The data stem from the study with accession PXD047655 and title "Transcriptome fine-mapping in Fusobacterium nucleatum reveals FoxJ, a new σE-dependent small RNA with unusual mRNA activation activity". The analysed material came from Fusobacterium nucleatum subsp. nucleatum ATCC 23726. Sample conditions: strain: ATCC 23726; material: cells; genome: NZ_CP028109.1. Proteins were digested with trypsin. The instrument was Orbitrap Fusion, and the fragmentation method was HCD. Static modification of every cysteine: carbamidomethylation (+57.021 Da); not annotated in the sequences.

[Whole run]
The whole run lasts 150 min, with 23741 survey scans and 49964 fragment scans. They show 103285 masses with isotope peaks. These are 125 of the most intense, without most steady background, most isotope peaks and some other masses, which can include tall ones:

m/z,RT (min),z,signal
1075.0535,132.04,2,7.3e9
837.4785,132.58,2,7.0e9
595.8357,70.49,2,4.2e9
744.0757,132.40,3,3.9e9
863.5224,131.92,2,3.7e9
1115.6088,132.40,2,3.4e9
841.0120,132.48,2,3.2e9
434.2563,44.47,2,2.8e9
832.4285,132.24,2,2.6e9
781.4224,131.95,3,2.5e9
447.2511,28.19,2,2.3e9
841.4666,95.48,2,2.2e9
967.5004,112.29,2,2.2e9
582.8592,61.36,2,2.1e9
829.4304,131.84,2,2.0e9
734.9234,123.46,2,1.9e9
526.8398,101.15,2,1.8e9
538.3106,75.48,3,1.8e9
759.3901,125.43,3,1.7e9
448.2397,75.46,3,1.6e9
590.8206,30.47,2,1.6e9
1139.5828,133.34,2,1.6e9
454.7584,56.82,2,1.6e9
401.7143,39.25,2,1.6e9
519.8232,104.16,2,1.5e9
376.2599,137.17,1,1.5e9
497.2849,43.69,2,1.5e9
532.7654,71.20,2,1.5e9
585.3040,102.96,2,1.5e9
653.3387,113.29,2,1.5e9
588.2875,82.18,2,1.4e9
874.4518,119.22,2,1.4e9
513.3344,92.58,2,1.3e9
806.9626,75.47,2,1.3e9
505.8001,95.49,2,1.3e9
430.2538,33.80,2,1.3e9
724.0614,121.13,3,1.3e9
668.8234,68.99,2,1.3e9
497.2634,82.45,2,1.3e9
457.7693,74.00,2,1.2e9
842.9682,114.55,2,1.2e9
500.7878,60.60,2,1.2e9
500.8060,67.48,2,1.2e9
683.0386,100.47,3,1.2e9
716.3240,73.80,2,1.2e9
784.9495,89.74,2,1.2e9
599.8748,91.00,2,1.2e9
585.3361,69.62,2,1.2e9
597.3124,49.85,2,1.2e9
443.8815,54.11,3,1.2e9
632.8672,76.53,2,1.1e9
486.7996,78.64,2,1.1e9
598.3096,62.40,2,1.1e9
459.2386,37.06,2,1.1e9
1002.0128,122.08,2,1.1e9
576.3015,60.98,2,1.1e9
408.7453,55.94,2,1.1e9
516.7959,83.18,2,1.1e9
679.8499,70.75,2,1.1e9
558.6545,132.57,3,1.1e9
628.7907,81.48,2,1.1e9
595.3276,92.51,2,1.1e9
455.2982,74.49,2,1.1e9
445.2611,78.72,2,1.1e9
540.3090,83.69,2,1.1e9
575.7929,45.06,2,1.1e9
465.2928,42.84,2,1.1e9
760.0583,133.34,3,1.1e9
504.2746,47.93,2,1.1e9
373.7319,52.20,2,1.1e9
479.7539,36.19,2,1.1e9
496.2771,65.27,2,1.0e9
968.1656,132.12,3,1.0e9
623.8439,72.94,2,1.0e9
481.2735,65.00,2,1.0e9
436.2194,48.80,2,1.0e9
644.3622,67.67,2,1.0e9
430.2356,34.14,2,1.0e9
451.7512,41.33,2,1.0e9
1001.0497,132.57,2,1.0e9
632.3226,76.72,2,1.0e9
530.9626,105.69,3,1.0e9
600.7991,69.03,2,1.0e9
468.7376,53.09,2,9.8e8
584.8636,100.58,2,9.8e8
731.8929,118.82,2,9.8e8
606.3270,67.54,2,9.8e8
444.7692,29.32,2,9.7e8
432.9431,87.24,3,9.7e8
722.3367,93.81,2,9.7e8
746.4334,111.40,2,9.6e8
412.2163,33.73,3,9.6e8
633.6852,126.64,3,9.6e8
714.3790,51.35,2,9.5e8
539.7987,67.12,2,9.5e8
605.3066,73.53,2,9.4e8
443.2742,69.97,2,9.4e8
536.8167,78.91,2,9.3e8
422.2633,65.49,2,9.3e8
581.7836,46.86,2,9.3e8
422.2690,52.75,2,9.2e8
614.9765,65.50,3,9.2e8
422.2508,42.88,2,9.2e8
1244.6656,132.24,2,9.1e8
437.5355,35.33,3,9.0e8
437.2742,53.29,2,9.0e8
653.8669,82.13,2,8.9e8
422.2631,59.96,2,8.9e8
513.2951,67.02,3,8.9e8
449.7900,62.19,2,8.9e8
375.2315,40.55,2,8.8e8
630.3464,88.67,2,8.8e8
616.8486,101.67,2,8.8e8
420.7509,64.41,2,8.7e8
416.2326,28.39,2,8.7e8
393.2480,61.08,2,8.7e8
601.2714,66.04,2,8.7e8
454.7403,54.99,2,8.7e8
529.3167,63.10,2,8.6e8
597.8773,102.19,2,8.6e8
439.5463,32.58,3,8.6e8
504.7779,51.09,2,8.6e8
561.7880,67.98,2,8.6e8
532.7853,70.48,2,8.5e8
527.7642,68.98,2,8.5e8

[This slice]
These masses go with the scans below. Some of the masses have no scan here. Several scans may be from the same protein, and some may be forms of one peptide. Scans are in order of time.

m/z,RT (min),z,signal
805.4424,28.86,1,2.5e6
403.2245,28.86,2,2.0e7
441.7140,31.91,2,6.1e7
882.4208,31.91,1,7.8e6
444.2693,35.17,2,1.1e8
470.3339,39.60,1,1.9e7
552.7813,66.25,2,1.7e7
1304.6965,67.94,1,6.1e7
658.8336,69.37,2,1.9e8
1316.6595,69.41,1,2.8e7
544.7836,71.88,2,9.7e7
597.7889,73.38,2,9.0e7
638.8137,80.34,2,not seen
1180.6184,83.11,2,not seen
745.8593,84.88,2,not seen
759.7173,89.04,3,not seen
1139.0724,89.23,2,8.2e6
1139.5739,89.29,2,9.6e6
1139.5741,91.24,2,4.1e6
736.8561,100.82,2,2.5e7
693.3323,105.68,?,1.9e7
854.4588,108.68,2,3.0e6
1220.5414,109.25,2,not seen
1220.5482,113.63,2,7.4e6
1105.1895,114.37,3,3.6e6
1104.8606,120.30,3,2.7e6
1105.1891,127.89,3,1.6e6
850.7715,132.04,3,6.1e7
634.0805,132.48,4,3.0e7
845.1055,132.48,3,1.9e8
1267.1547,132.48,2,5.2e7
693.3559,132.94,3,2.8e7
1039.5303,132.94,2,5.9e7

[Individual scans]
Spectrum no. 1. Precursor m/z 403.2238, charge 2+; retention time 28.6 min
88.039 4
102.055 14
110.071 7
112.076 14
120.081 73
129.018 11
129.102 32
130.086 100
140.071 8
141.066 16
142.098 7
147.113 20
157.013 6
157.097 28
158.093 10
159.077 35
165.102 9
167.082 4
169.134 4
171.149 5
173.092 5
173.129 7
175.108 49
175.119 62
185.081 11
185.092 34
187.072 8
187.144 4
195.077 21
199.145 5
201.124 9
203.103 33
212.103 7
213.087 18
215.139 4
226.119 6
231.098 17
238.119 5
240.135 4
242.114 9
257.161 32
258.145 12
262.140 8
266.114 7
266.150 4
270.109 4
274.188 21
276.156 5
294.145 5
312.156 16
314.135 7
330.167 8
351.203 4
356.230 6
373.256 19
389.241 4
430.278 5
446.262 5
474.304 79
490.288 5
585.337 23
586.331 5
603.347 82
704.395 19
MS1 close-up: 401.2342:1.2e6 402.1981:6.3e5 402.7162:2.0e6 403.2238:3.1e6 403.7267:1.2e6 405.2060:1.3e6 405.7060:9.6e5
Peak labels: {"y1 +R": 175.119, "y2 +V": 274.188, "y3 +V": 373.256, "y4 +T": 474.304, "y5 +E": 603.347, "y6 +T": 704.395, "b2 +TT": 203.103, "y1-NH3": 158.093, "y2-NH3": 257.161, "y3-NH3": 356.230, "y5-H2O": 585.337, "b2-H2O": 185.092, "b3-H2O": 314.135, "a2": 175.108, "internal-VV-CO": 171.149, "internal-TV-CO": 173.129, "internal-VV": 199.145, "internal-TV": 201.124, "internal-TE-H2O": 213.087, "internal-TE": 231.098, "internal-ETV-H2O": 312.156, "internal-ETV": 330.167, "imm. E": 102.055}
Possible identities: {"TTETVVR": "99%"}
Source protein: Citrate lyase subunit beta (citE, D5RB16)

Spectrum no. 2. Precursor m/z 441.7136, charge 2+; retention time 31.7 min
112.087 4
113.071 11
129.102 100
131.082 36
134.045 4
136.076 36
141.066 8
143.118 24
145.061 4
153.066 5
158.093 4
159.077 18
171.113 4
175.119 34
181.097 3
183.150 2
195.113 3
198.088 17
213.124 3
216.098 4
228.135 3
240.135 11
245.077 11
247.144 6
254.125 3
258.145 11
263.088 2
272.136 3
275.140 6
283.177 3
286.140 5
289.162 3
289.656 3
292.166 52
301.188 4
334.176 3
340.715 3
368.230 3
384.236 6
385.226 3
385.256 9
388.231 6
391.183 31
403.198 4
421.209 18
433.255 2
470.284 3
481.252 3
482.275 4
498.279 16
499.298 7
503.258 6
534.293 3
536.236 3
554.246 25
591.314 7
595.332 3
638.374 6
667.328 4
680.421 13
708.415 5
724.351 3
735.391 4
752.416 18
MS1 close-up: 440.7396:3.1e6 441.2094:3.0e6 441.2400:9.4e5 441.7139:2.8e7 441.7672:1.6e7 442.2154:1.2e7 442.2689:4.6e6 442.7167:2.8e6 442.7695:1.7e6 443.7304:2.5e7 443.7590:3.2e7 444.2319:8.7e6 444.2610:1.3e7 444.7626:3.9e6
Peak labels: {"y1 +D": 134.045, "y2 +E": 263.088, "y3 +K": 391.183, "y4 +Y": 554.246, "y5 +I": 667.328, "y6 +G": 724.351, "b2 +AS": 159.077, "b3 +G": 216.098, "y2-H2O": 245.077, "y4-H2O": 536.236, "b2-H2O": 141.066, "b3-H2O": 198.088, "a2": 131.082, "internal-SGI-H2O": 240.135, "internal-SGI": 258.145, "internal-GIY": 334.176, "internal-YKE-H2O": 403.198, "internal-YKE": 421.209, "internal-IYKE": 534.293, "imm. Y": 136.076}
Possible identities: {"ASGIYKED": "99%"}
Source protein: Citrate lyase subunit beta (citE, D5RB16)

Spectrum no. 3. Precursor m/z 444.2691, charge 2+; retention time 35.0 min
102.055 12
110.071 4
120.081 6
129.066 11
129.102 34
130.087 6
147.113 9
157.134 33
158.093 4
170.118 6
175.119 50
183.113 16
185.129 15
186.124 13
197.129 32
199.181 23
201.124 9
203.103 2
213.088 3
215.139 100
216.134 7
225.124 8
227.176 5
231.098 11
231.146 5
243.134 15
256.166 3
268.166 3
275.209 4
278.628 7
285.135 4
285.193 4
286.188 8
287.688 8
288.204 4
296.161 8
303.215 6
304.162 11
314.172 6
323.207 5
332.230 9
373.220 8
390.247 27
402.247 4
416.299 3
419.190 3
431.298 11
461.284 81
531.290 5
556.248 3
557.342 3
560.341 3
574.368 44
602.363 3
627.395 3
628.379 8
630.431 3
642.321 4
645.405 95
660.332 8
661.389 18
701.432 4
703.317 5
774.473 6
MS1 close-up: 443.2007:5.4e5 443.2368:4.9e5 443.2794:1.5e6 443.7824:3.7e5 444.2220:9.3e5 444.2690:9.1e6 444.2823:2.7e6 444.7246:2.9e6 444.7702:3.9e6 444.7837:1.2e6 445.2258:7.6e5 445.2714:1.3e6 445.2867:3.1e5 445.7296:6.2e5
Peak labels: {"y1 +R": 175.119, "y2 +K": 303.215, "y3 +S": 390.247, "y4 +A": 461.284, "y4^2+": 231.146, "y5 +L": 574.368, "y5^2+": 287.688, "y6 +A": 645.405, "y6^2+": 323.207, "b2 +EI": 243.134, "b3 +A": 314.172, "y1-NH3": 158.093, "y2-NH3": 286.188, "y3-NH3": 373.220, "y5-NH3": 557.342, "y6-H2O": 627.395, "y6-NH3": 628.379, "b2-H2O": 225.124, "b3-H2O": 296.161, "a1": 102.055, "a2": 215.139, "internal-IA-CO": 157.134, "internal-IA": 185.129, "internal-SK": 216.134, "internal-ALA": 256.166}
Possible identities: {"EIALASKR": "99%"}
Source protein: Citrate lyase subunit beta (citE, D5RB16)

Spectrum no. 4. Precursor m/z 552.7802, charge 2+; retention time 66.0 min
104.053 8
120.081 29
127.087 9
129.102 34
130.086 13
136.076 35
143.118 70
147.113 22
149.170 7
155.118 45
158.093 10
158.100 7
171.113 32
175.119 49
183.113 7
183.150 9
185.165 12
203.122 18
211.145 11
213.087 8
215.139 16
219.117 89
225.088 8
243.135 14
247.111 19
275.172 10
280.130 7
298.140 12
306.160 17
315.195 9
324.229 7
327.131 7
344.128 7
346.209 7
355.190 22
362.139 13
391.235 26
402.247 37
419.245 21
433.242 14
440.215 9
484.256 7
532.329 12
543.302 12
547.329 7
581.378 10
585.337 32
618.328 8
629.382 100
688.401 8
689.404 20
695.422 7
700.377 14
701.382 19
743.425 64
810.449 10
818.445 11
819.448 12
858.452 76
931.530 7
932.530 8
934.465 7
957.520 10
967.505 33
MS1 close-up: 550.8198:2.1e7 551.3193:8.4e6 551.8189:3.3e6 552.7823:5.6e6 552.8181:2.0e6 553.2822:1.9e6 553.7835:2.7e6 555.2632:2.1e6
Peak labels: {"y1 +R": 175.119, "y2 +M": 306.160, "y3 +I": 419.245, "y4 +I": 532.329, "y5 +P": 629.382, "y5^2+": 315.195, "y6 +N": 743.425, "y7 +D": 858.452, "y8 +V": 957.520, "b2 +M[Oxidation]V": 247.111, "b3 +D": 362.139, "y1-NH3": 158.093, "b2-CH4SO": 183.113, "b3-CH4SO": 298.140, "b3-H2O": 344.128, "a2": 219.117, "internal-PII": 324.229, "internal-DNP": 327.131, "internal-DNPI": 440.215, "imm. M": 104.053}
Possible identities: {"M[Oxidation]VDNPIIMR": "99%"}
Source protein: Citrate lyase subunit beta (citE, D5RB16)

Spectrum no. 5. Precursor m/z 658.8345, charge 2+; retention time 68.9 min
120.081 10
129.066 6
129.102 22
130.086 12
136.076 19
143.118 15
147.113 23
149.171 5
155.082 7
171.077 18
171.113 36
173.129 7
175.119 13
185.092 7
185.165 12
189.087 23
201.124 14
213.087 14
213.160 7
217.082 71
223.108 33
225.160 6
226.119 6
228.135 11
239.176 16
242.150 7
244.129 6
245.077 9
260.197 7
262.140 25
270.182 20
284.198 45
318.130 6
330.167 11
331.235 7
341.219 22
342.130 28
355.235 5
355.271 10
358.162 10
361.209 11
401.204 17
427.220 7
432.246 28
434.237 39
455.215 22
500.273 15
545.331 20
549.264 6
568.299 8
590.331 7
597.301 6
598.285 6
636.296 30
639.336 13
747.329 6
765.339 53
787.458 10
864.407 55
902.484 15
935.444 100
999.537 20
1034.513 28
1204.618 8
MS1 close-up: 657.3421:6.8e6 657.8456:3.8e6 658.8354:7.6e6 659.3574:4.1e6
Peak labels: {"y1 +K": 147.113, "y2 +D": 262.140, "y3 +V": 361.209, "y4 +A": 432.246, "y5 +I": 545.331, "y7 +EI": 787.458, "y8 +D": 902.484, "y9 +P": 999.537, "y9^2+": 500.273, "b2 +TD": 217.082, "b3 +T": 318.130, "y1-H2O": 129.102, "y1-NH3": 130.086, "y2-H2O": 244.129, "a2": 189.087, "internal-IAV": 284.198, "internal-PDE": 342.130, "internal-DEI": 358.162, "internal-PDEI": 455.215, "internal-PDEII": 568.299, "internal-PDEIIA": 639.336}
Possible identities: {"TDTPDEIIAVDK": "99%"}
Source protein: Citrate lyase subunit beta (citE, D5RB16)

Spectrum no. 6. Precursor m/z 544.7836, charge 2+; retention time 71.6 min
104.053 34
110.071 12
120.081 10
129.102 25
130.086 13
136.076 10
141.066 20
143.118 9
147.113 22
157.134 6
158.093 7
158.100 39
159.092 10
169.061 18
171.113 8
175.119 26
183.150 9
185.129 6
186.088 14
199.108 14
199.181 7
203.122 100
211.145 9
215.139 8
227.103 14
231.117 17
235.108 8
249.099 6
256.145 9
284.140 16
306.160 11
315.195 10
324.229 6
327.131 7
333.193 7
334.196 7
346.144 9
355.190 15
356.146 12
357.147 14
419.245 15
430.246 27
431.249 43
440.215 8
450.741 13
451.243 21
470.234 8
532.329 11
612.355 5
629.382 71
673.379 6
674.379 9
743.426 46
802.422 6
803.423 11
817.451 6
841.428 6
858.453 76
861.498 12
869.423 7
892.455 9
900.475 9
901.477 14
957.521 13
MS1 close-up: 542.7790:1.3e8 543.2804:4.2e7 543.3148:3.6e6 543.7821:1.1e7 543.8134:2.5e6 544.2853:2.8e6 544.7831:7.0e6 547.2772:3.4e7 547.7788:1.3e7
Relative to scan 4, the neutral mass is about 15.99 Da lighter. The peaks in common include that scan's y2, y3, y4, y5, y5^2+, y6, y7 and y8. Shifted by that mass: scan 4's b2 to 231.117, b3 to 346.144.
Peak labels: {"y1 +R": 175.119, "y2 +M": 306.160, "y3 +I": 419.245, "y4 +I": 532.329, "y5 +P": 629.382, "y5^2+": 315.195, "y6 +N": 743.426, "y7 +D": 858.453, "y8 +V": 957.521, "b2 +MV": 231.117, "b3 +D": 346.144, "y1-NH3": 158.093, "y5-NH3": 612.355, "y7-NH3": 841.428, "a2": 203.122, "internal-PI-CO": 183.150, "internal-PI": 211.145, "internal-PII": 324.229, "internal-DNP": 327.131, "internal-DNPI": 440.215, "imm. M": 104.053}
Possible identities: {"MVDNPIIMR": "99%"}
Source protein: Citrate lyase subunit beta (citE, D5RB16)

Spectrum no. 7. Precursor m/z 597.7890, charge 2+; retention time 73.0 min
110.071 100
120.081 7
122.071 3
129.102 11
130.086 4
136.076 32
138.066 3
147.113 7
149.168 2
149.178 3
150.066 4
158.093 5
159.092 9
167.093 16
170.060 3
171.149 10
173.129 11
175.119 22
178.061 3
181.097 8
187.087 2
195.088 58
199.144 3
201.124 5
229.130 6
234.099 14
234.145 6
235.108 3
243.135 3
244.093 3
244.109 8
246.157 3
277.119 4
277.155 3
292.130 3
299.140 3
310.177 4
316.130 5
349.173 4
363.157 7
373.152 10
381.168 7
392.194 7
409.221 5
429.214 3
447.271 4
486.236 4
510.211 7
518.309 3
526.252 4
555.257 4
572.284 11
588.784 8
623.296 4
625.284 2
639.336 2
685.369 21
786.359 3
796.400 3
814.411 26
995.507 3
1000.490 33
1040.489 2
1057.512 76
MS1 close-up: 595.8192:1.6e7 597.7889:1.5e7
Peak labels: {"y1 +R": 175.119, "y2 +A": 246.157, "y3 +Y": 409.221, "y4 +Y": 572.284, "y5 +L": 685.369, "y6 +E": 814.411, "y7 +W": 1000.490, "y8 +G": 1057.512, "b2 +HG": 195.088, "b3 +W": 381.168, "b4 +E": 510.211, "b5 +L": 623.296, "b6 +Y": 786.359, "y1-NH3": 158.093, "y2-NH3": 229.130, "y3-NH3": 392.194, "y4-NH3": 555.257, "y6-H2O": 796.400, "y8-NH3": 1040.489, "b3-H2O": 363.157, "a2": 167.093, "precursor-H2O^2+": 588.784, "internal-YA": 235.108, "internal-EL": 243.135, "internal-GW": 244.109, "internal-LY": 277.155, "internal-WE": 316.130, "internal-GWE": 373.152, "internal-WEL": 429.214, "internal-GWEL": 486.236, "imm. H": 110.071, "imm. Y": 136.076, "imm. W": 159.092}
Possible identities: {"HGWELYYAR": "99%"}
Source protein: Citrate lyase subunit beta (citE, D5RB16)

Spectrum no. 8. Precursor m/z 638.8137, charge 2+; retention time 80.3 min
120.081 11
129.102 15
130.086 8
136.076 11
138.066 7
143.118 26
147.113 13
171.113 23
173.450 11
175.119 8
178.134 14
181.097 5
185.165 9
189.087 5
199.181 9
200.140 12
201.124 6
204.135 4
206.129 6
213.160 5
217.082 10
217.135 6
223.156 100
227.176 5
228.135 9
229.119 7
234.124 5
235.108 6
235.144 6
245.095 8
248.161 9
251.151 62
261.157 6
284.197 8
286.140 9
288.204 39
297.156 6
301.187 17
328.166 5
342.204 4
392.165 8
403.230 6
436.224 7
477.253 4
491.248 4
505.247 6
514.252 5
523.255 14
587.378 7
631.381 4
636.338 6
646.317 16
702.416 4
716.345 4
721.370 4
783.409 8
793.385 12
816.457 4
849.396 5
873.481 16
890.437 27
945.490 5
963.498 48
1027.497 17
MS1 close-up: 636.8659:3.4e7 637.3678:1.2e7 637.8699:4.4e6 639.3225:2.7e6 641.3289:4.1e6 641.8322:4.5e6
Peak labels: {"y1 +R": 175.119, "y2 +I": 288.204, "y3 +D": 403.230, "y6 +GAD": 646.317, "y7 +F": 793.385, "y8 +P": 890.437, "b2 +GL": 171.113, "b3 +D": 286.140, "a2": 143.118, "imm. F": 120.081}
Possible identities: {"GLDTPFGADDIR": "99%"}
Source protein: Citrate lyase subunit beta (citE, D5RB16)

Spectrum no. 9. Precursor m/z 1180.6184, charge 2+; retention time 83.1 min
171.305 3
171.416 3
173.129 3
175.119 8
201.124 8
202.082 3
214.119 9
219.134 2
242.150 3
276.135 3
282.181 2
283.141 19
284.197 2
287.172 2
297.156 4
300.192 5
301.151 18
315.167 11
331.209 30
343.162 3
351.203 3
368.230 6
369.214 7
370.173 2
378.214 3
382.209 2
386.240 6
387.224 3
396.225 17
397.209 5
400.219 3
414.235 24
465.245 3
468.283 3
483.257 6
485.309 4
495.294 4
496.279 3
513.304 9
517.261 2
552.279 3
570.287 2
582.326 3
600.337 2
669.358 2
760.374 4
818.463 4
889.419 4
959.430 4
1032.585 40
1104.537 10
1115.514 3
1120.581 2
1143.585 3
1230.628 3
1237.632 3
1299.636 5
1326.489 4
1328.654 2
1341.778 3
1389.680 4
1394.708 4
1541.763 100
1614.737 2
Peak labels: {"y1 +R": 175.119, "b3 +GSG": 202.082, "b4 +V": 301.151, "b5 +I": 414.235, "b7 +SV": 600.337, "b4-H2O": 283.141, "b5-H2O": 396.225, "b6-H2O": 483.257, "b7-H2O": 582.326, "a5": 386.240, "internal-VIS-H2O": 282.181, "internal-VIS": 300.192, "internal-VDGK": 400.219}
Possible identities: {"GSGVISVDGKM[Oxidation]VDNPIIMRAQR with an M+1 precursor": "35%", "GSGVISVDGKMVDNPIIM[Oxidation]RAQR with an M+1 precursor": "25%"}
Source protein: Citrate lyase subunit beta (citE, D5RB16), if the peptide is right

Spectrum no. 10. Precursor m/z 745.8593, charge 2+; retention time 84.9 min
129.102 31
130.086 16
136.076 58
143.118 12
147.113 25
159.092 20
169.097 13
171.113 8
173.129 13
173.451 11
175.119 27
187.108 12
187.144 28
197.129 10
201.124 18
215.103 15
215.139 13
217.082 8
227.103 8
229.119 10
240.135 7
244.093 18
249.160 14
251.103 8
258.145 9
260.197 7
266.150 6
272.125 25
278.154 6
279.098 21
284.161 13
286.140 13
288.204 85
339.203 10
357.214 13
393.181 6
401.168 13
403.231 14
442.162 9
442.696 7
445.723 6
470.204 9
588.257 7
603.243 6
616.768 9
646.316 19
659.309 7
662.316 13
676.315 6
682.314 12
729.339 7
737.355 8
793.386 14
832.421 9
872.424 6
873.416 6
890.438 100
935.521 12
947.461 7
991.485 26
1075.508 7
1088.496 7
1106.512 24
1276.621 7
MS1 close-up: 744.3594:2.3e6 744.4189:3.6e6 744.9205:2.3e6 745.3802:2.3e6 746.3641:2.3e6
Against scan 8, this peptide measures about 214.09 Da heavier. Shared peaks include that scan's y1, y2, y3, y6, y7 and y8.
Peak labels: {"y1 +R": 175.119, "y2 +I": 288.204, "y3 +D": 403.231, "y6 +GAD": 646.316, "y7 +F": 793.386, "y8 +P": 890.438, "y8^2+": 445.723, "y9 +T": 991.485, "y10 +D": 1106.512, "y12 +GL": 1276.621, "b2 +VN[Deamidated]": 215.103, "b3 +G": 272.125, "b11": 1088.496, "y8-H2O": 872.424, "y8-NH3": 873.416, "a2": 187.108, "internal-GL-CO": 143.118, "internal-GL": 171.113, "internal-LD-CO": 201.124, "internal-DT": 217.082, "internal-LD": 229.119, "internal-GAD": 244.093, "internal-N[Deamidated]GL": 286.140, "internal-N[Deamidated]GLD": 401.168, "internal-PFGADD": 603.243}
Possible identities: {"VN[Deamidated]GLDTPFGADDIR": "98%"}
Source protein: Citrate lyase subunit beta (citE, D5RB16)

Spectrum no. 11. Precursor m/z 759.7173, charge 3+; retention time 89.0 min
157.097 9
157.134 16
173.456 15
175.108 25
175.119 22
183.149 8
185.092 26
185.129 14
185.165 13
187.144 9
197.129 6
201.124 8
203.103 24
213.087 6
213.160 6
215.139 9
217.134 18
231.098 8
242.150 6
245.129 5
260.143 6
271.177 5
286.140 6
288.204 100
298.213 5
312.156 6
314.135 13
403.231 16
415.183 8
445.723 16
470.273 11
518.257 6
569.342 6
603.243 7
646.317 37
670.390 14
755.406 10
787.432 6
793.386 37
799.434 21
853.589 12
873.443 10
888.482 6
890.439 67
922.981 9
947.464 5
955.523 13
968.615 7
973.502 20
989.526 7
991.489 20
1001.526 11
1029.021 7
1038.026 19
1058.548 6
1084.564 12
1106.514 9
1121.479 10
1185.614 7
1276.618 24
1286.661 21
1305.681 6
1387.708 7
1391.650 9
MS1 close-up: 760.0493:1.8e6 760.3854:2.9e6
Against scan 10, this peptide measures about 786.43 Da heavier. Recurring here: scan 10's y3, y6, y7, y8, y8^2+, y9, y10 and y12. Shifted by that mass: scan 10's b2 to 1001.526 (b9 here), b3 to 1058.548 (b10 here).
Peak labels: {"y1 +R": 175.119, "y2 +I": 288.204, "y3 +D": 403.231, "y4 +D": 518.257, "y6 +GA": 646.317, "y7 +F": 793.386, "y8 +P": 890.439, "y8^2+": 445.723, "y9 +T": 991.489, "y10 +D": 1106.514, "y12 +GL": 1276.618, "y13 +N[Deamidated]": 1391.650, "y16^2+ +VRV": 873.443, "y17^2+ +V": 922.981, "y18^2+ +T": 973.502, "y19^2+ +E": 1038.026, "b2 +TT": 203.103, "b7": 787.432, "b9 +VN[Deamidated]": 1001.526, "b10 +G": 1058.548, "b12 +LD": 1286.661, "b13 +T": 1387.708, "y2-NH3": 271.177, "y19-H2O^2+": 1029.021, "b2-H2O": 185.092, "b3-H2O": 314.135, "b4-H2O": 415.183, "a2": 175.108, "internal-TV": 201.124, "internal-TE-H2O": 213.087, "internal-PF-CO": 217.134, "internal-TE": 231.098, "internal-PF": 245.129, "internal-N[Deamidated]GL": 286.140, "internal-VRVN[Deamidated]": 470.273, "internal-PFGADD": 603.243}
Possible identities: {"TTETVVRVN[Deamidated]GLDTPFGADDIR": "98%"}
Source protein: Citrate lyase subunit beta (citE, D5RB16)

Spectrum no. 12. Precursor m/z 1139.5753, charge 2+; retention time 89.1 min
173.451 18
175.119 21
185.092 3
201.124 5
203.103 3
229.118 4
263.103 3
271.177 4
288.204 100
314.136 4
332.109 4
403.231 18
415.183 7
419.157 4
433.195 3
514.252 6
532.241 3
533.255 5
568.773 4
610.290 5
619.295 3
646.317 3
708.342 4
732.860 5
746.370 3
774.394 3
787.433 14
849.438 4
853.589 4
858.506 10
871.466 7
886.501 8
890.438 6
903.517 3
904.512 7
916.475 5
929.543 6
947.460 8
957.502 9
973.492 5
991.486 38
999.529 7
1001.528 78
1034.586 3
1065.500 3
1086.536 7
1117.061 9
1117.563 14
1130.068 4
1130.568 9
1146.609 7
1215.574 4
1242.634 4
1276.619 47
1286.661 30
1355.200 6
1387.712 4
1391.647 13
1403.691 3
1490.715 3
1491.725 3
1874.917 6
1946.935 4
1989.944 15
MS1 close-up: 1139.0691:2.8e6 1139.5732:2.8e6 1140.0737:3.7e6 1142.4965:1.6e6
Peak labels: {"y1 +R": 175.119, "y2 +I": 288.204, "y3 +D": 403.231, "y6 +GAD": 646.317, "y8 +PF": 890.438, "y9 +T": 991.486, "y12 +GLD": 1276.619, "y13 +N[Deamidated]": 1391.647, "y14 +V": 1490.715, "b2 +TT": 203.103, "b4 +ET": 433.195, "b7 +VVR": 787.433, "b8 +V": 886.501, "b9 +N[Deamidated]": 1001.528, "b12 +GLD": 1286.661, "b13 +T": 1387.712, "b18": 1874.917, "b19 +D": 1989.944, "y2-NH3": 271.177, "b2-H2O": 185.092, "b3-H2O": 314.136, "b4-H2O": 415.183, "b5-H2O": 514.252, "a8": 858.506, "precursor-H2O^2+": 1130.068, "precursor-NH3^2+": 1130.568, "internal-TV": 201.124, "internal-LD": 229.118, "y14 13C": 1491.725}
Possible identities: {"TTETVVRVN[Deamidated]GLDTPFGADDIR with an M+1 precursor": "90%"}
Source protein: Citrate lyase subunit beta (citE, D5RB16)

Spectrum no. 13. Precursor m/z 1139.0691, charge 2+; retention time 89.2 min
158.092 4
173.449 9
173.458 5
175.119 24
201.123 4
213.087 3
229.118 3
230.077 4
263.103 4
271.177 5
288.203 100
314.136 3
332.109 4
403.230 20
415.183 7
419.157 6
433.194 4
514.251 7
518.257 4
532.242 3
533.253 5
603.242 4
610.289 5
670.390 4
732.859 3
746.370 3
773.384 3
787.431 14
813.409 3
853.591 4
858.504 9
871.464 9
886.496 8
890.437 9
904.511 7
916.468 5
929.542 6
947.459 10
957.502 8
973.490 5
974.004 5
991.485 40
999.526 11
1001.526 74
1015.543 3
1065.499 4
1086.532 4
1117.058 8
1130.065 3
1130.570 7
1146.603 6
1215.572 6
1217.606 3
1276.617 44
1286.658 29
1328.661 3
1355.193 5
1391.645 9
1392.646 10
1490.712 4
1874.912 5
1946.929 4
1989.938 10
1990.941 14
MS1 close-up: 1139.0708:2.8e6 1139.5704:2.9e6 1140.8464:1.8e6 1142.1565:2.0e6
Same neutral mass as scan 11, in a different charge state and at about the same time. Recurring here: scan 11's y1, y2, y3, y4, y8, y9, y12 and y13.
Peak labels: {"y1 +R": 175.119, "y2 +I": 288.203, "y3 +D": 403.230, "y4 +D": 518.257, "y8": 890.437, "y9 +T": 991.485, "y12 +GLD": 1276.617, "y13 +N[Deamidated]": 1391.645, "y14 +V": 1490.712, "b4": 433.194, "b7 +VVR": 787.431, "b8 +V": 886.496, "b9 +N[Deamidated]": 1001.526, "b12 +GLD": 1286.658, "b18": 1874.912, "b19 +D": 1989.938, "y1-NH3": 158.092, "y2-NH3": 271.177, "b3-H2O": 314.136, "b4-H2O": 415.183, "b5-H2O": 514.251, "a8": 858.504, "precursor-H2O^2+": 1130.065, "internal-TV": 201.123, "internal-LD": 229.118, "internal-PFGADD": 603.242, "precursor-H2O^2+ 13C": 1130.570, "y13 13C": 1392.646, "b19 13C": 1990.941}
Possible identities: {"TTETVVRVN[Deamidated]GLDTPFGADDIR": "99%"}
Source protein: Citrate lyase subunit beta (citE, D5RB16)

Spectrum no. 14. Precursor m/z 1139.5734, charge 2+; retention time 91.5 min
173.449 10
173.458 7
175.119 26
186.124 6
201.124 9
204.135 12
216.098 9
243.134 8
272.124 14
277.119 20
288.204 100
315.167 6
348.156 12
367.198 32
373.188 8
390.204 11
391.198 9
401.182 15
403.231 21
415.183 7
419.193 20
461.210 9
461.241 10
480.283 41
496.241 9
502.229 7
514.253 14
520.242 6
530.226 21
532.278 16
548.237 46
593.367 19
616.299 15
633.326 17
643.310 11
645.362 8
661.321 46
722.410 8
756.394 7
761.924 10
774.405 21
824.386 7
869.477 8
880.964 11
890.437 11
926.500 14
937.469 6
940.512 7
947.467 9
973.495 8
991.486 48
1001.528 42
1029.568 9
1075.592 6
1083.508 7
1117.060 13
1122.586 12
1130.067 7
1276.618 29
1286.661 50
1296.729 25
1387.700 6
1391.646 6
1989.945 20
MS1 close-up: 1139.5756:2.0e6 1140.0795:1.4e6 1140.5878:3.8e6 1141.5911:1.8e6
Peak labels: {"y1 +R": 175.119, "y2 +I": 288.204, "y3 +D": 403.231, "y8": 890.437, "y9 +T": 991.486, "y12 +GLD": 1276.618, "y13 +N[Deamidated]": 1391.646, "y18^2+": 973.495, "b9": 1001.528, "b12 +GLD": 1286.661, "b13 +T": 1387.700, "b19": 1989.945, "b4-H2O": 415.183, "b5-H2O": 514.253, "b8-NH3": 869.477, "precursor-H2O^2+": 1130.067, "internal-VN[Deamidated]G": 272.124, "internal-PFGA": 373.188}
Possible identities: {"TTETVVRVN[Deamidated]GLDTPFGADDIR with an M+1 precursor": "90%"}
Source protein: Citrate lyase subunit beta (citE, D5RB16)

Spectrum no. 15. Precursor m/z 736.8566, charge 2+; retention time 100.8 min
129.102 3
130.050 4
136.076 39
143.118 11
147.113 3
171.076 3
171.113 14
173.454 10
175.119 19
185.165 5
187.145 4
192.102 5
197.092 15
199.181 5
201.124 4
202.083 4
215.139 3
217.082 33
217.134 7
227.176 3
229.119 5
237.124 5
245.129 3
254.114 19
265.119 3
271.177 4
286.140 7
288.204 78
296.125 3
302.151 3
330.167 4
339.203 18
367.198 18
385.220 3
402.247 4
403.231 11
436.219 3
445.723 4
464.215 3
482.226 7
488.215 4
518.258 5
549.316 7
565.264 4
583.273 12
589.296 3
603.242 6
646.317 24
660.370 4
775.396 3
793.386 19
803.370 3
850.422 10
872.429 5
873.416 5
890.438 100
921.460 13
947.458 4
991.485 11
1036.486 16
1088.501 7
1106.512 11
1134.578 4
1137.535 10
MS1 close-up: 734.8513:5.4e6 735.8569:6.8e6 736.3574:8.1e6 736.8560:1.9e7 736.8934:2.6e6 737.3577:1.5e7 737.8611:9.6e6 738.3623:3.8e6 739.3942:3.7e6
Relative to scan 10, the neutral mass is about 18.01 Da lighter. The peaks in common include scan 10's y2, y3, y6, y7, y8, y8^2+, y9 and y10. Moved by the same mass: that scan's b2 to 197.092, b3 to 254.114.
Peak labels: {"y1 +R": 175.119, "y2 +I": 288.204, "y3 +D": 403.231, "y4 +D": 518.258, "y5 +A": 589.296, "y6 +G": 646.317, "y7 +F": 793.386, "y8 +P": 890.438, "y8^2+": 445.723, "y9 +T": 991.485, "y10 +D": 1106.512, "b2 +VN[Ammonia-loss]": 197.092, "b3 +G": 254.114, "b4 +L": 367.198, "b5 +D": 482.226, "b6 +T": 583.273, "y2-NH3": 271.177, "y3-H2O": 385.220, "y8-H2O": 872.429, "y8-NH3": 873.416, "y10-H2O": 1088.501, "b5-H2O": 464.215, "b6-H2O": 565.264, "a4": 339.203, "internal-GL-CO": 143.118, "internal-GL": 171.113, "internal-LD-CO": 201.124, "internal-DT": 217.082, "internal-PF-CO": 217.134, "internal-LD": 229.119, "internal-PF": 245.129, "internal-GLD": 286.140, "internal-PFG": 302.151, "internal-LDT": 330.167, "internal-PFGAD": 488.215, "internal-PFGADD": 603.242}
Possible identities: {"VN[Ammonia-loss]GLDTPFGADDIR": "75%"}
Source protein: Citrate lyase subunit beta (citE, D5RB16), if the peptide is right

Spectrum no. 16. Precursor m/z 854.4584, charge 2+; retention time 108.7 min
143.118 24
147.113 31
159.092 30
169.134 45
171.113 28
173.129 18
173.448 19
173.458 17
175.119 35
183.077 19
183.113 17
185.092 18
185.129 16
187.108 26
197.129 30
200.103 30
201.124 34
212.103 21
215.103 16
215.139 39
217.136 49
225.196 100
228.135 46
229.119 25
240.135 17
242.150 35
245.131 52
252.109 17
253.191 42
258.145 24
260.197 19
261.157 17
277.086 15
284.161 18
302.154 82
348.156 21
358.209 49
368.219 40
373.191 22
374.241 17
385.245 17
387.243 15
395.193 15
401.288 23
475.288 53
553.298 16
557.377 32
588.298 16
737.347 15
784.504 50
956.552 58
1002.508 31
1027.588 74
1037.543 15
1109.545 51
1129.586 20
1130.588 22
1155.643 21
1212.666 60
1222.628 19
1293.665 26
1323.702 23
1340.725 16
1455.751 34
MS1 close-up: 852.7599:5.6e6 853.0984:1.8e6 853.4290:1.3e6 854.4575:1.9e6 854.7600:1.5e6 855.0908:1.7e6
Peak labels: {"y1 +K": 147.113, "y2 +L": 260.197, "y3 +N": 374.241, "y4 +T": 475.288, "y10": 1109.545, "y11 +L": 1222.628, "y12 +A": 1293.665, "b2 +LM": 245.131, "b3 +G": 302.154, "a2": 217.136, "internal-GIA": 242.150, "internal-MGIA": 373.191}
Possible identities: {"LMGIALGAEDYVTNLK": "90%"}
Source protein: Citrate lyase subunit beta (citE, D5RB16)

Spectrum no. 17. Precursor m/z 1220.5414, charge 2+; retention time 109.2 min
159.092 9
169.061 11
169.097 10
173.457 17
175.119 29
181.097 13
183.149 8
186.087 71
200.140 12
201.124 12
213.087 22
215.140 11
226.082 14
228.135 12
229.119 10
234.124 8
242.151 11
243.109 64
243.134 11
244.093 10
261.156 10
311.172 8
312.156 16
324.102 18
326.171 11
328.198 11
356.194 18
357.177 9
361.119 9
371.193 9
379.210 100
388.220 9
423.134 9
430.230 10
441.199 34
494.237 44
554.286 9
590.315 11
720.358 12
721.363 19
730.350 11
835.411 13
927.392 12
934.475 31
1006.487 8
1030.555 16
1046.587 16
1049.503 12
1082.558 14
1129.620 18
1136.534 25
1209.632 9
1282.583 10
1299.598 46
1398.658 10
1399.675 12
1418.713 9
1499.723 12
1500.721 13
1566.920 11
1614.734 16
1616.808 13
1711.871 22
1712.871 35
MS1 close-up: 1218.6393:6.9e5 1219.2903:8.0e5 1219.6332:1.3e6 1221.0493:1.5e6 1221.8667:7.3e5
Peak labels: {"y1 +R": 175.119, "y3 +GF": 379.210, "y4 +D": 494.237, "y6 +NL": 721.363, "y7 +N": 835.411, "y8 +V": 934.475, "y9 +D": 1049.503, "y10 +S": 1136.534, "y11 +Y": 1299.598, "y12 +V": 1398.658, "y13 +T": 1499.723, "y14 +D": 1614.734, "b2 +NA": 186.087, "b3 +G": 243.109, "b4 +I": 356.194, "b2-NH3": 169.061, "b3-NH3": 226.082, "a4": 328.198, "internal-NL-CO": 200.140, "internal-TV": 201.124, "internal-NL": 228.135, "internal-LD": 229.119, "internal-AGI": 242.151, "internal-YC": 324.102, "internal-CFD": 423.134, "y13 13C": 1500.721}
Possible identities: {"NAGIYCFDTVYSDVNNLDGFR": "90%"}
Source protein: Citrate lyase subunit beta (citE, D5RB16)

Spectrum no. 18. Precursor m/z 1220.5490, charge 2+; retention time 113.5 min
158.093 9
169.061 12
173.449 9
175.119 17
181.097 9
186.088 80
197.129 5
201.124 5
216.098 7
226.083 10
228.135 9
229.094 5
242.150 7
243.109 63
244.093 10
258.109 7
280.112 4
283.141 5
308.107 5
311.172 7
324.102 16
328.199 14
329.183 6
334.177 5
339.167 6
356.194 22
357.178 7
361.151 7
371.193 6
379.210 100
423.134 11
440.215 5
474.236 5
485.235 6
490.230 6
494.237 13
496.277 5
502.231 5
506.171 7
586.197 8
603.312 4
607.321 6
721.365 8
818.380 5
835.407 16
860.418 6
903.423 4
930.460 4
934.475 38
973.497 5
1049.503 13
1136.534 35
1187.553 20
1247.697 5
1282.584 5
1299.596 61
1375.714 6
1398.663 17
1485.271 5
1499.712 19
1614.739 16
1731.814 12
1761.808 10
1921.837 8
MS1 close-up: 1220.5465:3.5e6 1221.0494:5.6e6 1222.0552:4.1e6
The same precursor as scan 17, but 4 min later. The peaks in common include scan 17's y7, y8, y9, y10, y11, y12, y13 and y14.
Peak labels: {"y1 +R": 175.119, "y3 +GF": 379.210, "y4 +D": 494.237, "y5 +L": 607.321, "y6 +N": 721.365, "y7 +N": 835.407, "y8 +V": 934.475, "y9 +D": 1049.503, "y10 +S": 1136.534, "y11 +Y": 1299.596, "y12 +V": 1398.663, "y13 +T": 1499.712, "y14 +D": 1614.739, "y15 +F": 1761.808, "y16 +C": 1921.837, "b2 +NA": 186.088, "b3 +G": 243.109, "b4 +I": 356.194, "y7-NH3": 818.380, "b2-NH3": 169.061, "b3-NH3": 226.083, "b4-NH3": 339.167, "b5-NH3": 502.231, "a2": 158.093, "a4": 328.199, "internal-TV": 201.124, "internal-NL": 228.135, "internal-NN": 229.094, "internal-AGI": 242.150, "internal-CF-CO": 280.112, "internal-CF": 308.107, "internal-YC": 324.102, "internal-GIY": 334.177, "internal-CFD": 423.134, "internal-YCFD": 586.197}
Possible identities: {"NAGIYCFDTVYSDVNNLDGFR": "99%"}
Source protein: Citrate lyase subunit beta (citE, D5RB16)

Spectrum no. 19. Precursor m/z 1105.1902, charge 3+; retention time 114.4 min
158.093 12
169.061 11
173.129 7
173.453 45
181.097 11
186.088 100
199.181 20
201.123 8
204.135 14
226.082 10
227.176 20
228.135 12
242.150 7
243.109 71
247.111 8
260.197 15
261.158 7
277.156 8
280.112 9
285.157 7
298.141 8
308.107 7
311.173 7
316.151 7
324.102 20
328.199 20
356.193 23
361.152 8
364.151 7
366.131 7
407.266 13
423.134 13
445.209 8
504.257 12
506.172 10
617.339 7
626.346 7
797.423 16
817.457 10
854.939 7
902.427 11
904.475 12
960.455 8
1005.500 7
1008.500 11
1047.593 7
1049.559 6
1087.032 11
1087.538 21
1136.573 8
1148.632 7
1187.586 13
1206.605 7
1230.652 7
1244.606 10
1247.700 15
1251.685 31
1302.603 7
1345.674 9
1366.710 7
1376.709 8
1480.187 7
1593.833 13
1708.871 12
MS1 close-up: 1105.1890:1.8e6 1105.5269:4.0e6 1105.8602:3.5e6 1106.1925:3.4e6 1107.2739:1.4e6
Compared with scan 18, this peptide measures about 873.47 Da heavier. Recurring here: scan 18's b2, b3 and b4. Moved by the same mass: scan 18's y7 to 1708.871 (y14 here).
Peak labels: {"y2 +IK": 260.197, "y3 +F": 407.266, "y3^2+": 204.135, "y8": 1047.593, "y10 +GF": 1251.685, "y10^2+": 626.346, "y11 +D": 1366.710, "y13 +NL": 1593.833, "y13^2+": 797.423, "y14 +N[Deamidated]": 1708.871, "y14^2+": 854.939, "y15^2+ +V": 904.475, "y17^2+ +SD": 1005.500, "y18^2+ +Y": 1087.032, "y19^2+ +V": 1136.573, "y21^2+ +DT": 1244.606, "b2 +NA": 186.088, "b3 +G": 243.109, "b4 +I": 356.193, "y10-H2O^2+": 617.339, "b2-NH3": 169.061, "b3-NH3": 226.082, "a2": 158.093, "a4": 328.199, "internal-TV-CO": 173.129, "internal-TV": 201.123, "internal-NL": 228.135, "internal-AGI": 242.150, "internal-FI": 261.158, "internal-IY": 277.156, "internal-CF-CO": 280.112, "internal-DTV-H2O": 298.141, "internal-CF": 308.107, "internal-DTV": 316.151, "internal-YC": 324.102, "internal-FDT": 364.151, "internal-YSD": 366.131, "internal-CFD": 423.134, "y18^2+ 13C": 1087.538}
Possible identities: {"NAGIYCFDTVYSDVN[Deamidated]NLDGFRQEVQFIK": "98%"}
Source protein: Citrate lyase subunit beta (citE, D5RB16)

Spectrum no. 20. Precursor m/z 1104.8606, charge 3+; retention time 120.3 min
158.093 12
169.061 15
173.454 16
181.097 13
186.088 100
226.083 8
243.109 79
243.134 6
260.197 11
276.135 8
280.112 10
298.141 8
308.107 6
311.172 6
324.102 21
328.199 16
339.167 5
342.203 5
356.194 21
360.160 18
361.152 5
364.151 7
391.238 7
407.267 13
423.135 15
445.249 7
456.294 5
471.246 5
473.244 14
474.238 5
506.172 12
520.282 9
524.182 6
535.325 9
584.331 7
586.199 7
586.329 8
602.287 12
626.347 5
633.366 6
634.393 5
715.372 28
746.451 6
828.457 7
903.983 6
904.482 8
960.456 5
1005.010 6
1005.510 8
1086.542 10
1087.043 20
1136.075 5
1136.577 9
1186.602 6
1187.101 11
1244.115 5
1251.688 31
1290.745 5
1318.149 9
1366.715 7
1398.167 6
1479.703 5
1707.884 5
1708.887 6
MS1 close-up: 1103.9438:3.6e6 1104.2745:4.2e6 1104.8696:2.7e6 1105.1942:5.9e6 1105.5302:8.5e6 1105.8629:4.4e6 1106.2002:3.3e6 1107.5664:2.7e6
Relative to scan 19, the neutral mass is about 0.99 Da lighter. Recurring here: that scan's b2, b3, b4, y2, y3, y10, y10^2+ and y11. Moved by the same mass, divided by the ion's charge: that scan's y14 to 1707.884, y15^2+ to 903.983, y17^2+ to 1005.010, y18^2+ to 1086.542, y19^2+ to 1136.075.
Peak labels: {"y2 +IK": 260.197, "y3 +F": 407.267, "y4 +Q": 535.325, "y5 +V": 634.393, "y10": 1251.688, "y10^2+": 626.347, "y11 +D": 1366.715, "y14 +NNL": 1707.884, "y15^2+ +V": 903.983, "y17^2+ +SD": 1005.010, "y18^2+ +Y": 1086.542, "y19^2+ +V": 1136.075, "y20^2+ +T": 1186.602, "y21^2+ +D": 1244.115, "b2 +NA": 186.088, "b3 +G": 243.109, "b4 +I": 356.194, "b2-NH3": 169.061, "b3-NH3": 226.083, "b4-NH3": 339.167, "a2": 158.093, "a4": 328.199, "internal-QF": 276.135, "internal-CF-CO": 280.112, "internal-CF": 308.107, "internal-YC": 324.102, "internal-FDT": 364.151, "internal-CFD": 423.135, "internal-CFDT": 524.182, "internal-YCFD": 586.199, "y15^2+ 13C": 904.482, "y17^2+ 13C": 1005.510, "y18^2+ 13C": 1087.043, "y19^2+ 13C": 1136.577, "y20^2+ 13C": 1187.101, "y14 13C": 1708.887}
Possible identities: {"NAGIYCFDTVYSDVNNLDGFRQEVQFIK": "99%"}
Source protein: Citrate lyase subunit beta (citE, D5RB16)

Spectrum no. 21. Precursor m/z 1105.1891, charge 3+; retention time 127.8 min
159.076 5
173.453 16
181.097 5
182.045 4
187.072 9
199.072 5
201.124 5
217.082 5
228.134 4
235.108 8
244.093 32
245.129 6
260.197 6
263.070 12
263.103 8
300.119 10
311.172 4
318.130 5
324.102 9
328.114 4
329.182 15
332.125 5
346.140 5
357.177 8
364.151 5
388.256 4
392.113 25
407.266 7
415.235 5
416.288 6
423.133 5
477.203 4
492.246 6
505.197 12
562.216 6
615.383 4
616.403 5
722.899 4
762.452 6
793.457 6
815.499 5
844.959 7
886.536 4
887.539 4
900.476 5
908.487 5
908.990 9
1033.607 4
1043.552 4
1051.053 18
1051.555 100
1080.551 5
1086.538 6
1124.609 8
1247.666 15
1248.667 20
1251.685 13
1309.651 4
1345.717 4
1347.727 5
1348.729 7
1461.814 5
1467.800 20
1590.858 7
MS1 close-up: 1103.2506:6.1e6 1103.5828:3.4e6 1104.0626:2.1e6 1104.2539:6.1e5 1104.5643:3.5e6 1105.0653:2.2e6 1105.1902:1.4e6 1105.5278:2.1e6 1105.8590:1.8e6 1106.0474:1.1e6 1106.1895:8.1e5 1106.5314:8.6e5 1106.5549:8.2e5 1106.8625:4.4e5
The same precursor as scan 19, but 13 min later. A modification may sit on another residue here, which would move the fragments between the two sites. Shared peaks include that scan's y2, y3 and y10.
Peak labels: {"y2 +IK": 260.197, "y3 +F": 407.266, "y10": 1251.685, "y18^2+": 1086.538, "b2 +N[Deamidated]A": 187.072, "b3 +G": 244.093, "b4 +I": 357.177, "a2": 159.076, "a4": 329.182}
Possible identities: {"N[Deamidated]AGIYCFDTVYSDVNNLDGFRQEVQFIK": "85%"}
Source protein: Citrate lyase subunit beta (citE, D5RB16)

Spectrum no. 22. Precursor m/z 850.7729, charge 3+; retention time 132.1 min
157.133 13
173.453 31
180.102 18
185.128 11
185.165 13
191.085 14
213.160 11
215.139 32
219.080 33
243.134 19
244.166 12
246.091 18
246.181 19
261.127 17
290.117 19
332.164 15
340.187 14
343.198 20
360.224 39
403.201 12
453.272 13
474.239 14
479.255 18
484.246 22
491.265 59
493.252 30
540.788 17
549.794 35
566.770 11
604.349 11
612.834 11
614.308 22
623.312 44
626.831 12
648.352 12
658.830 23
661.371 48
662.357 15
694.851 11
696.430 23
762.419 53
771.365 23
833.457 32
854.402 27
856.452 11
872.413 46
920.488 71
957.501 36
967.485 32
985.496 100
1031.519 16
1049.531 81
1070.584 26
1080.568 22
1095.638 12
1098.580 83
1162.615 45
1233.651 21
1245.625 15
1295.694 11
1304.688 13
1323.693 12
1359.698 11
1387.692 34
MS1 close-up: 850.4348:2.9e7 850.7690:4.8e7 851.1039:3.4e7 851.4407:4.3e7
Peak labels: {"y2 +VK": 246.181, "y3 +N": 360.224, "y4 +M": 491.265, "y5 +I": 604.349, "y6 +G": 661.371, "y7 +T": 762.419, "y8 +A": 833.457, "y9 +S": 920.488, "y10 +E": 1049.531, "y11 +I": 1162.615, "y12 +A": 1233.651, "y13 +A": 1304.688, "b2 +EI": 243.134, "b7": 771.365, "b8 +T": 872.413, "b9 +L": 985.496, "b9^2+": 493.252, "b10 +L": 1098.580, "b10^2+": 549.794, "b11 +M[Oxidation]": 1245.625, "b11^2+": 623.312, "b12^2+ +A": 658.830, "b13 +A": 1387.692, "y3-NH3": 343.198, "y4-NH3": 474.239, "y10-H2O": 1031.519, "b8-H2O": 854.402, "b9-H2O": 967.485, "b9-H2O^2+": 484.246, "b10-H2O": 1080.568, "b10-H2O^2+": 540.788, "b11-H2O^2+": 614.308, "b13-CH4SO": 1323.693, "a2": 215.139, "a9": 957.501, "a10": 1070.584, "a13": 1359.698, "internal-AI-CO": 157.133, "internal-AI": 185.128, "internal-M[Oxidation]A-CO": 191.085, "internal-M[Oxidation]A": 219.080, "internal-MN": 246.091, "internal-LM[Oxidation]": 261.127, "internal-M[Oxidation]AA": 290.117, "internal-LM[Oxidation]A": 332.164, "internal-LM[Oxidation]AA": 403.201}
Possible identities: {"EIGREGETLLM[Oxidation]AAIESATGIMNVK with an M+1 precursor": "99%"}
Source protein: Citrate lyase subunit beta (citE, D5RB16)

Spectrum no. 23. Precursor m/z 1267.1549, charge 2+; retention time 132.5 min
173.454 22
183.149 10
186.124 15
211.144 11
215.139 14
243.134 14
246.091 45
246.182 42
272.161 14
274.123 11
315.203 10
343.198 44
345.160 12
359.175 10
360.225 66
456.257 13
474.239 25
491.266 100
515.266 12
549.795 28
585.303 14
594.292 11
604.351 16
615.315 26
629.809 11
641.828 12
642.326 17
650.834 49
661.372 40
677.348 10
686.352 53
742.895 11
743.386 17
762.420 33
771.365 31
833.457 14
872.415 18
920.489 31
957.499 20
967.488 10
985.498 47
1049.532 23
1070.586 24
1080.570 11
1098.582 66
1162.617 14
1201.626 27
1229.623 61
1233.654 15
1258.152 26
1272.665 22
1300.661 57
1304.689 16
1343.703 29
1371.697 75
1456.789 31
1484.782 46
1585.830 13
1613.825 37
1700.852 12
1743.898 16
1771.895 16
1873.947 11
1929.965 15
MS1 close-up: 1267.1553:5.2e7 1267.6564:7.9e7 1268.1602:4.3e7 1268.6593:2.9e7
Peak labels: {"y2 +VK": 246.182, "y3 +N": 360.225, "y4 +M": 491.266, "y5 +I": 604.351, "y6 +G": 661.372, "y7 +T": 762.420, "y8 +A": 833.457, "y9 +S": 920.489, "y10 +E": 1049.532, "y11 +I": 1162.617, "y12 +A": 1233.654, "y13 +A": 1304.689, "b2 +EI": 243.134, "b4 +GR": 456.257, "b5 +E": 585.303, "b6 +G": 642.326, "b7 +E": 771.365, "b8 +T": 872.415, "b9 +L": 985.498, "b10 +L": 1098.582, "b11 +M": 1229.623, "b12 +A": 1300.661, "b12^2+": 650.834, "b13 +A": 1371.697, "b13^2+": 686.352, "b14 +I": 1484.782, "b14^2+": 742.895, "b15 +E": 1613.825, "b16 +S": 1700.852, "b17 +A": 1771.895, "b19 +TG": 1929.965, "y3-NH3": 343.198, "y4-NH3": 474.239, "b9-H2O": 967.488, "b10-H2O": 1080.570, "b12-H2O^2+": 641.828, "b13-H2O^2+": 677.348, "a2": 215.139, "a3": 272.161, "a9": 957.499, "a10": 1070.586, "a11": 1201.626, "a12": 1272.665, "a13": 1343.703, "a14": 1456.789, "a15": 1585.830, "a17": 1743.898, "precursor-H2O^2+": 1258.152, "internal-MN": 246.091, "internal-MAA": 274.123, "internal-MNV": 345.160, "internal-IMN": 359.175}
Possible identities: {"EIGREGETLLMAAIESATGIMNVK": "95%"}
Source protein: Citrate lyase subunit beta (citE, D5RB16)

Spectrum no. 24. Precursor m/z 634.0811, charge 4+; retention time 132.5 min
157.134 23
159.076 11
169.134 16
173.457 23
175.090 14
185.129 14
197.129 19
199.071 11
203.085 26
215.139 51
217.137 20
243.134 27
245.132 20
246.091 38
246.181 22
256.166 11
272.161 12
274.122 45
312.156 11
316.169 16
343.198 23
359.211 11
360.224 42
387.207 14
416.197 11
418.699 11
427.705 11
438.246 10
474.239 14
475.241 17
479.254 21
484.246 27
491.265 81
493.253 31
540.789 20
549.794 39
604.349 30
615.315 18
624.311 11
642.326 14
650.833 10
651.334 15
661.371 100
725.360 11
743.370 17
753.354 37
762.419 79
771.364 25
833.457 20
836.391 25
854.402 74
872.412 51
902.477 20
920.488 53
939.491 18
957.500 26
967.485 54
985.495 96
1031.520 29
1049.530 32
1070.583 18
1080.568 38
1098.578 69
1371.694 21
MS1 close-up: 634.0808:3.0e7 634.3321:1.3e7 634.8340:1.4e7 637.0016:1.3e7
Same neutral mass as scan 23, in a different charge state and at about the same time. Recurring here: scan 23's y3, y4, y5, y6, y7, y8, y9 and y10.
Peak labels: {"y2 +VK": 246.181, "y3 +N": 360.224, "y4 +M": 491.265, "y5 +I": 604.349, "y6 +G": 661.371, "y7 +T": 762.419, "y8 +A": 833.457, "y9 +S": 920.488, "y10 +E": 1049.530, "b2 +EI": 243.134, "b6": 642.326, "b7 +E": 771.364, "b8 +T": 872.412, "b9 +L": 985.495, "b9^2+": 493.253, "b10 +L": 1098.578, "b10^2+": 549.794, "b11^2+ +M": 615.315, "b12^2+ +A": 650.833, "b13 +A": 1371.694, "y3-NH3": 343.198, "y4-NH3": 474.239, "y9-H2O": 902.477, "y10-H2O": 1031.520, "b4-H2O": 438.246, "b6-H2O": 624.311, "b7-H2O": 753.354, "b8-H2O": 854.402, "b8-H2O^2+": 427.705, "b9-H2O": 967.485, "b9-H2O^2+": 484.246, "b10-H2O": 1080.568, "b10-H2O^2+": 540.789, "a2": 215.139, "a3": 272.161, "a7": 743.370, "a9": 957.500, "a10": 1070.583, "internal-AI-CO": 157.134, "internal-SA": 159.076, "internal-MA-CO": 175.090, "internal-AI": 185.129, "internal-MA": 203.085, "internal-LM-CO": 217.137, "internal-LM": 245.132, "internal-MN": 246.091, "internal-AAI": 256.166, "internal-MAA": 274.122, "internal-LMA": 316.169, "internal-LMAA": 387.207, "internal-GIMN": 416.197, "b12^2+ 13C": 651.334}
Possible identities: {"EIGREGETLLMAAIESATGIMNVK": "99%"}
Source protein: Citrate lyase subunit beta (citE, D5RB16)

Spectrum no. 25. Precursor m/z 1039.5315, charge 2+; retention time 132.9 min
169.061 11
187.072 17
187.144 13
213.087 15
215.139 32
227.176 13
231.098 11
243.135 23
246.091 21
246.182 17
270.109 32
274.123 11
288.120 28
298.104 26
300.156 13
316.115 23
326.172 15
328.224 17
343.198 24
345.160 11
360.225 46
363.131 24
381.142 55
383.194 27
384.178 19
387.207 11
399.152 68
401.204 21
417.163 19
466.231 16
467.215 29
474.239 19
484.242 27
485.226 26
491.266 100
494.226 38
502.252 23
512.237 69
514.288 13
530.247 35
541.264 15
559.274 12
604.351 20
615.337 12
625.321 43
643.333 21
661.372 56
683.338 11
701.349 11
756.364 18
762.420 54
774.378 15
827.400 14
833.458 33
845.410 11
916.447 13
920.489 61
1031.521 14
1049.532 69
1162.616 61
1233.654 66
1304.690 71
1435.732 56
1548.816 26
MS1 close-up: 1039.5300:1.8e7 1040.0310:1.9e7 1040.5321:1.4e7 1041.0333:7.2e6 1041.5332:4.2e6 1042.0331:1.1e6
Compared with scan 23, the neutral mass is about 455.25 Da lighter. Shared peaks include that scan's y6, y7, y8, y9, y10, y11, y12 and y13. Shifted by that mass: scan 23's b7 to 316.115 (b3 here), b8 to 417.163 (b4 here), b9 to 530.247 (b5 here), b10 to 643.333 (b6 here), b11 to 774.378 (b7 here).
Peak labels: {"y2 +VK": 246.182, "y3 +N": 360.225, "y4 +M": 491.266, "y5 +I": 604.351, "y6 +G": 661.372, "y7 +T": 762.420, "y8 +A": 833.458, "y9 +S": 920.489, "y10 +E": 1049.532, "y11 +I": 1162.616, "y12 +A": 1233.654, "y13 +A": 1304.690, "y14 +M": 1435.732, "y15 +L": 1548.816, "b2 +EG": 187.072, "b3 +E": 316.115, "b4 +T": 417.163, "b5 +L": 530.247, "b6 +L": 643.333, "b7 +M": 774.378, "b8 +A": 845.410, "b9 +A": 916.447, "y3-NH3": 343.198, "y4-NH3": 474.239, "y10-H2O": 1031.521, "b2-H2O": 169.061, "b3-H2O": 298.104, "b4-H2O": 399.152, "b5-H2O": 512.237, "b6-H2O": 625.321, "b7-H2O": 756.364, "b8-H2O": 827.400, "a3": 288.120, "a5": 502.252, "a6": 615.337, "internal-TL-CO": 187.144, "internal-ET-H2O": 213.087, "internal-TL": 215.139, "internal-LL": 227.176, "internal-ET": 231.098, "internal-IE": 243.135, "internal-MN": 246.091, "internal-MAA": 274.123, "internal-TLL": 328.224, "internal-MNV": 345.160, "internal-LMAA": 387.207, "internal-GETL": 401.204}
Possible identities: {"EGETLLMAAIESATGIMNVK": "99%"}
Source protein: Citrate lyase subunit beta (citE, D5RB16)

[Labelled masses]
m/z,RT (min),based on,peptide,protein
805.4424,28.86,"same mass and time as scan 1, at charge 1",TTETVVR,citE
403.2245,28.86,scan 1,TTETVVR,citE
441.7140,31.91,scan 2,ASGIYKED,citE
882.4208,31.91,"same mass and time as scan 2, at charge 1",ASGIYKED,citE
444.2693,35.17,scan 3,EIALASKR,citE
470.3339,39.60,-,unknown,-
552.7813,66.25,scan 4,M[Oxidation]VDNPIIMR,citE
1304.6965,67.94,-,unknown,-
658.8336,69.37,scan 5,TDTPDEIIAVDK,citE
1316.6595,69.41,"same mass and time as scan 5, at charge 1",TDTPDEIIAVDK,citE
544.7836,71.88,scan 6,MVDNPIIMR,citE
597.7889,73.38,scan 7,HGWELYYAR,citE
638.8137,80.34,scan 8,GLDTPFGADDIR,citE
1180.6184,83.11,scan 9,GSGVISVDGKM[Oxidation]VDNPIIMRAQR with an M+1 precursor (only a guess),"citE, if the peptide is right"
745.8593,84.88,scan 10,VN[Deamidated]GLDTPFGADDIR,citE
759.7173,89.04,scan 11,TTETVVRVN[Deamidated]GLDTPFGADDIR,citE
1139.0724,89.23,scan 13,TTETVVRVN[Deamidated]GLDTPFGADDIR,citE
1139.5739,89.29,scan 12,TTETVVRVN[Deamidated]GLDTPFGADDIR with an M+1 precursor,citE
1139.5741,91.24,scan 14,TTETVVRVN[Deamidated]GLDTPFGADDIR with an M+1 precursor,citE
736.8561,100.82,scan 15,VN[Ammonia-loss]GLDTPFGADDIR (uncertain),"citE, if the peptide is right"
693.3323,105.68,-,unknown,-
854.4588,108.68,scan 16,LMGIALGAEDYVTNLK,citE
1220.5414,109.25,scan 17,NAGIYCFDTVYSDVNNLDGFR,citE
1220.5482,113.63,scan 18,NAGIYCFDTVYSDVNNLDGFR,citE
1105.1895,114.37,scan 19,NAGIYCFDTVYSDVN[Deamidated]NLDGFRQEVQFIK,citE
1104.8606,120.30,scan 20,NAGIYCFDTVYSDVNNLDGFRQEVQFIK,citE
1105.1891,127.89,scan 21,N[Deamidated]AGIYCFDTVYSDVNNLDGFRQEVQFIK,citE
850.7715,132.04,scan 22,EIGREGETLLM[Oxidation]AAIESATGIMNVK with an M+1 precursor,citE
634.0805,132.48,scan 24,EIGREGETLLMAAIESATGIMNVK,citE
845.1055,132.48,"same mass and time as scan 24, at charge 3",EIGREGETLLMAAIESATGIMNVK,citE
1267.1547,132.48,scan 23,EIGREGETLLMAAIESATGIMNVK,citE
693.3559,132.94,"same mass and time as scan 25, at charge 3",EGETLLMAAIESATGIMNVK,citE
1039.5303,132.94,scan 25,EGETLLMAAIESATGIMNVK,citE

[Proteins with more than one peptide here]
- Scans 1, 2, 3, 4, 5, 6, 7, 8, 10, 11, 12, 13, 14, 16, 17, 18, 19, 20, 21, 22, 23, 24 and 25: 14 peptides of Citrate lyase subunit beta (citE, D5RB16). These scans cover residues 64-84, 99-110, 118-165, 171-179, 188-215, 271-279 and 289-296 of its 296 residues. Scans 9 and 15 may belong here too.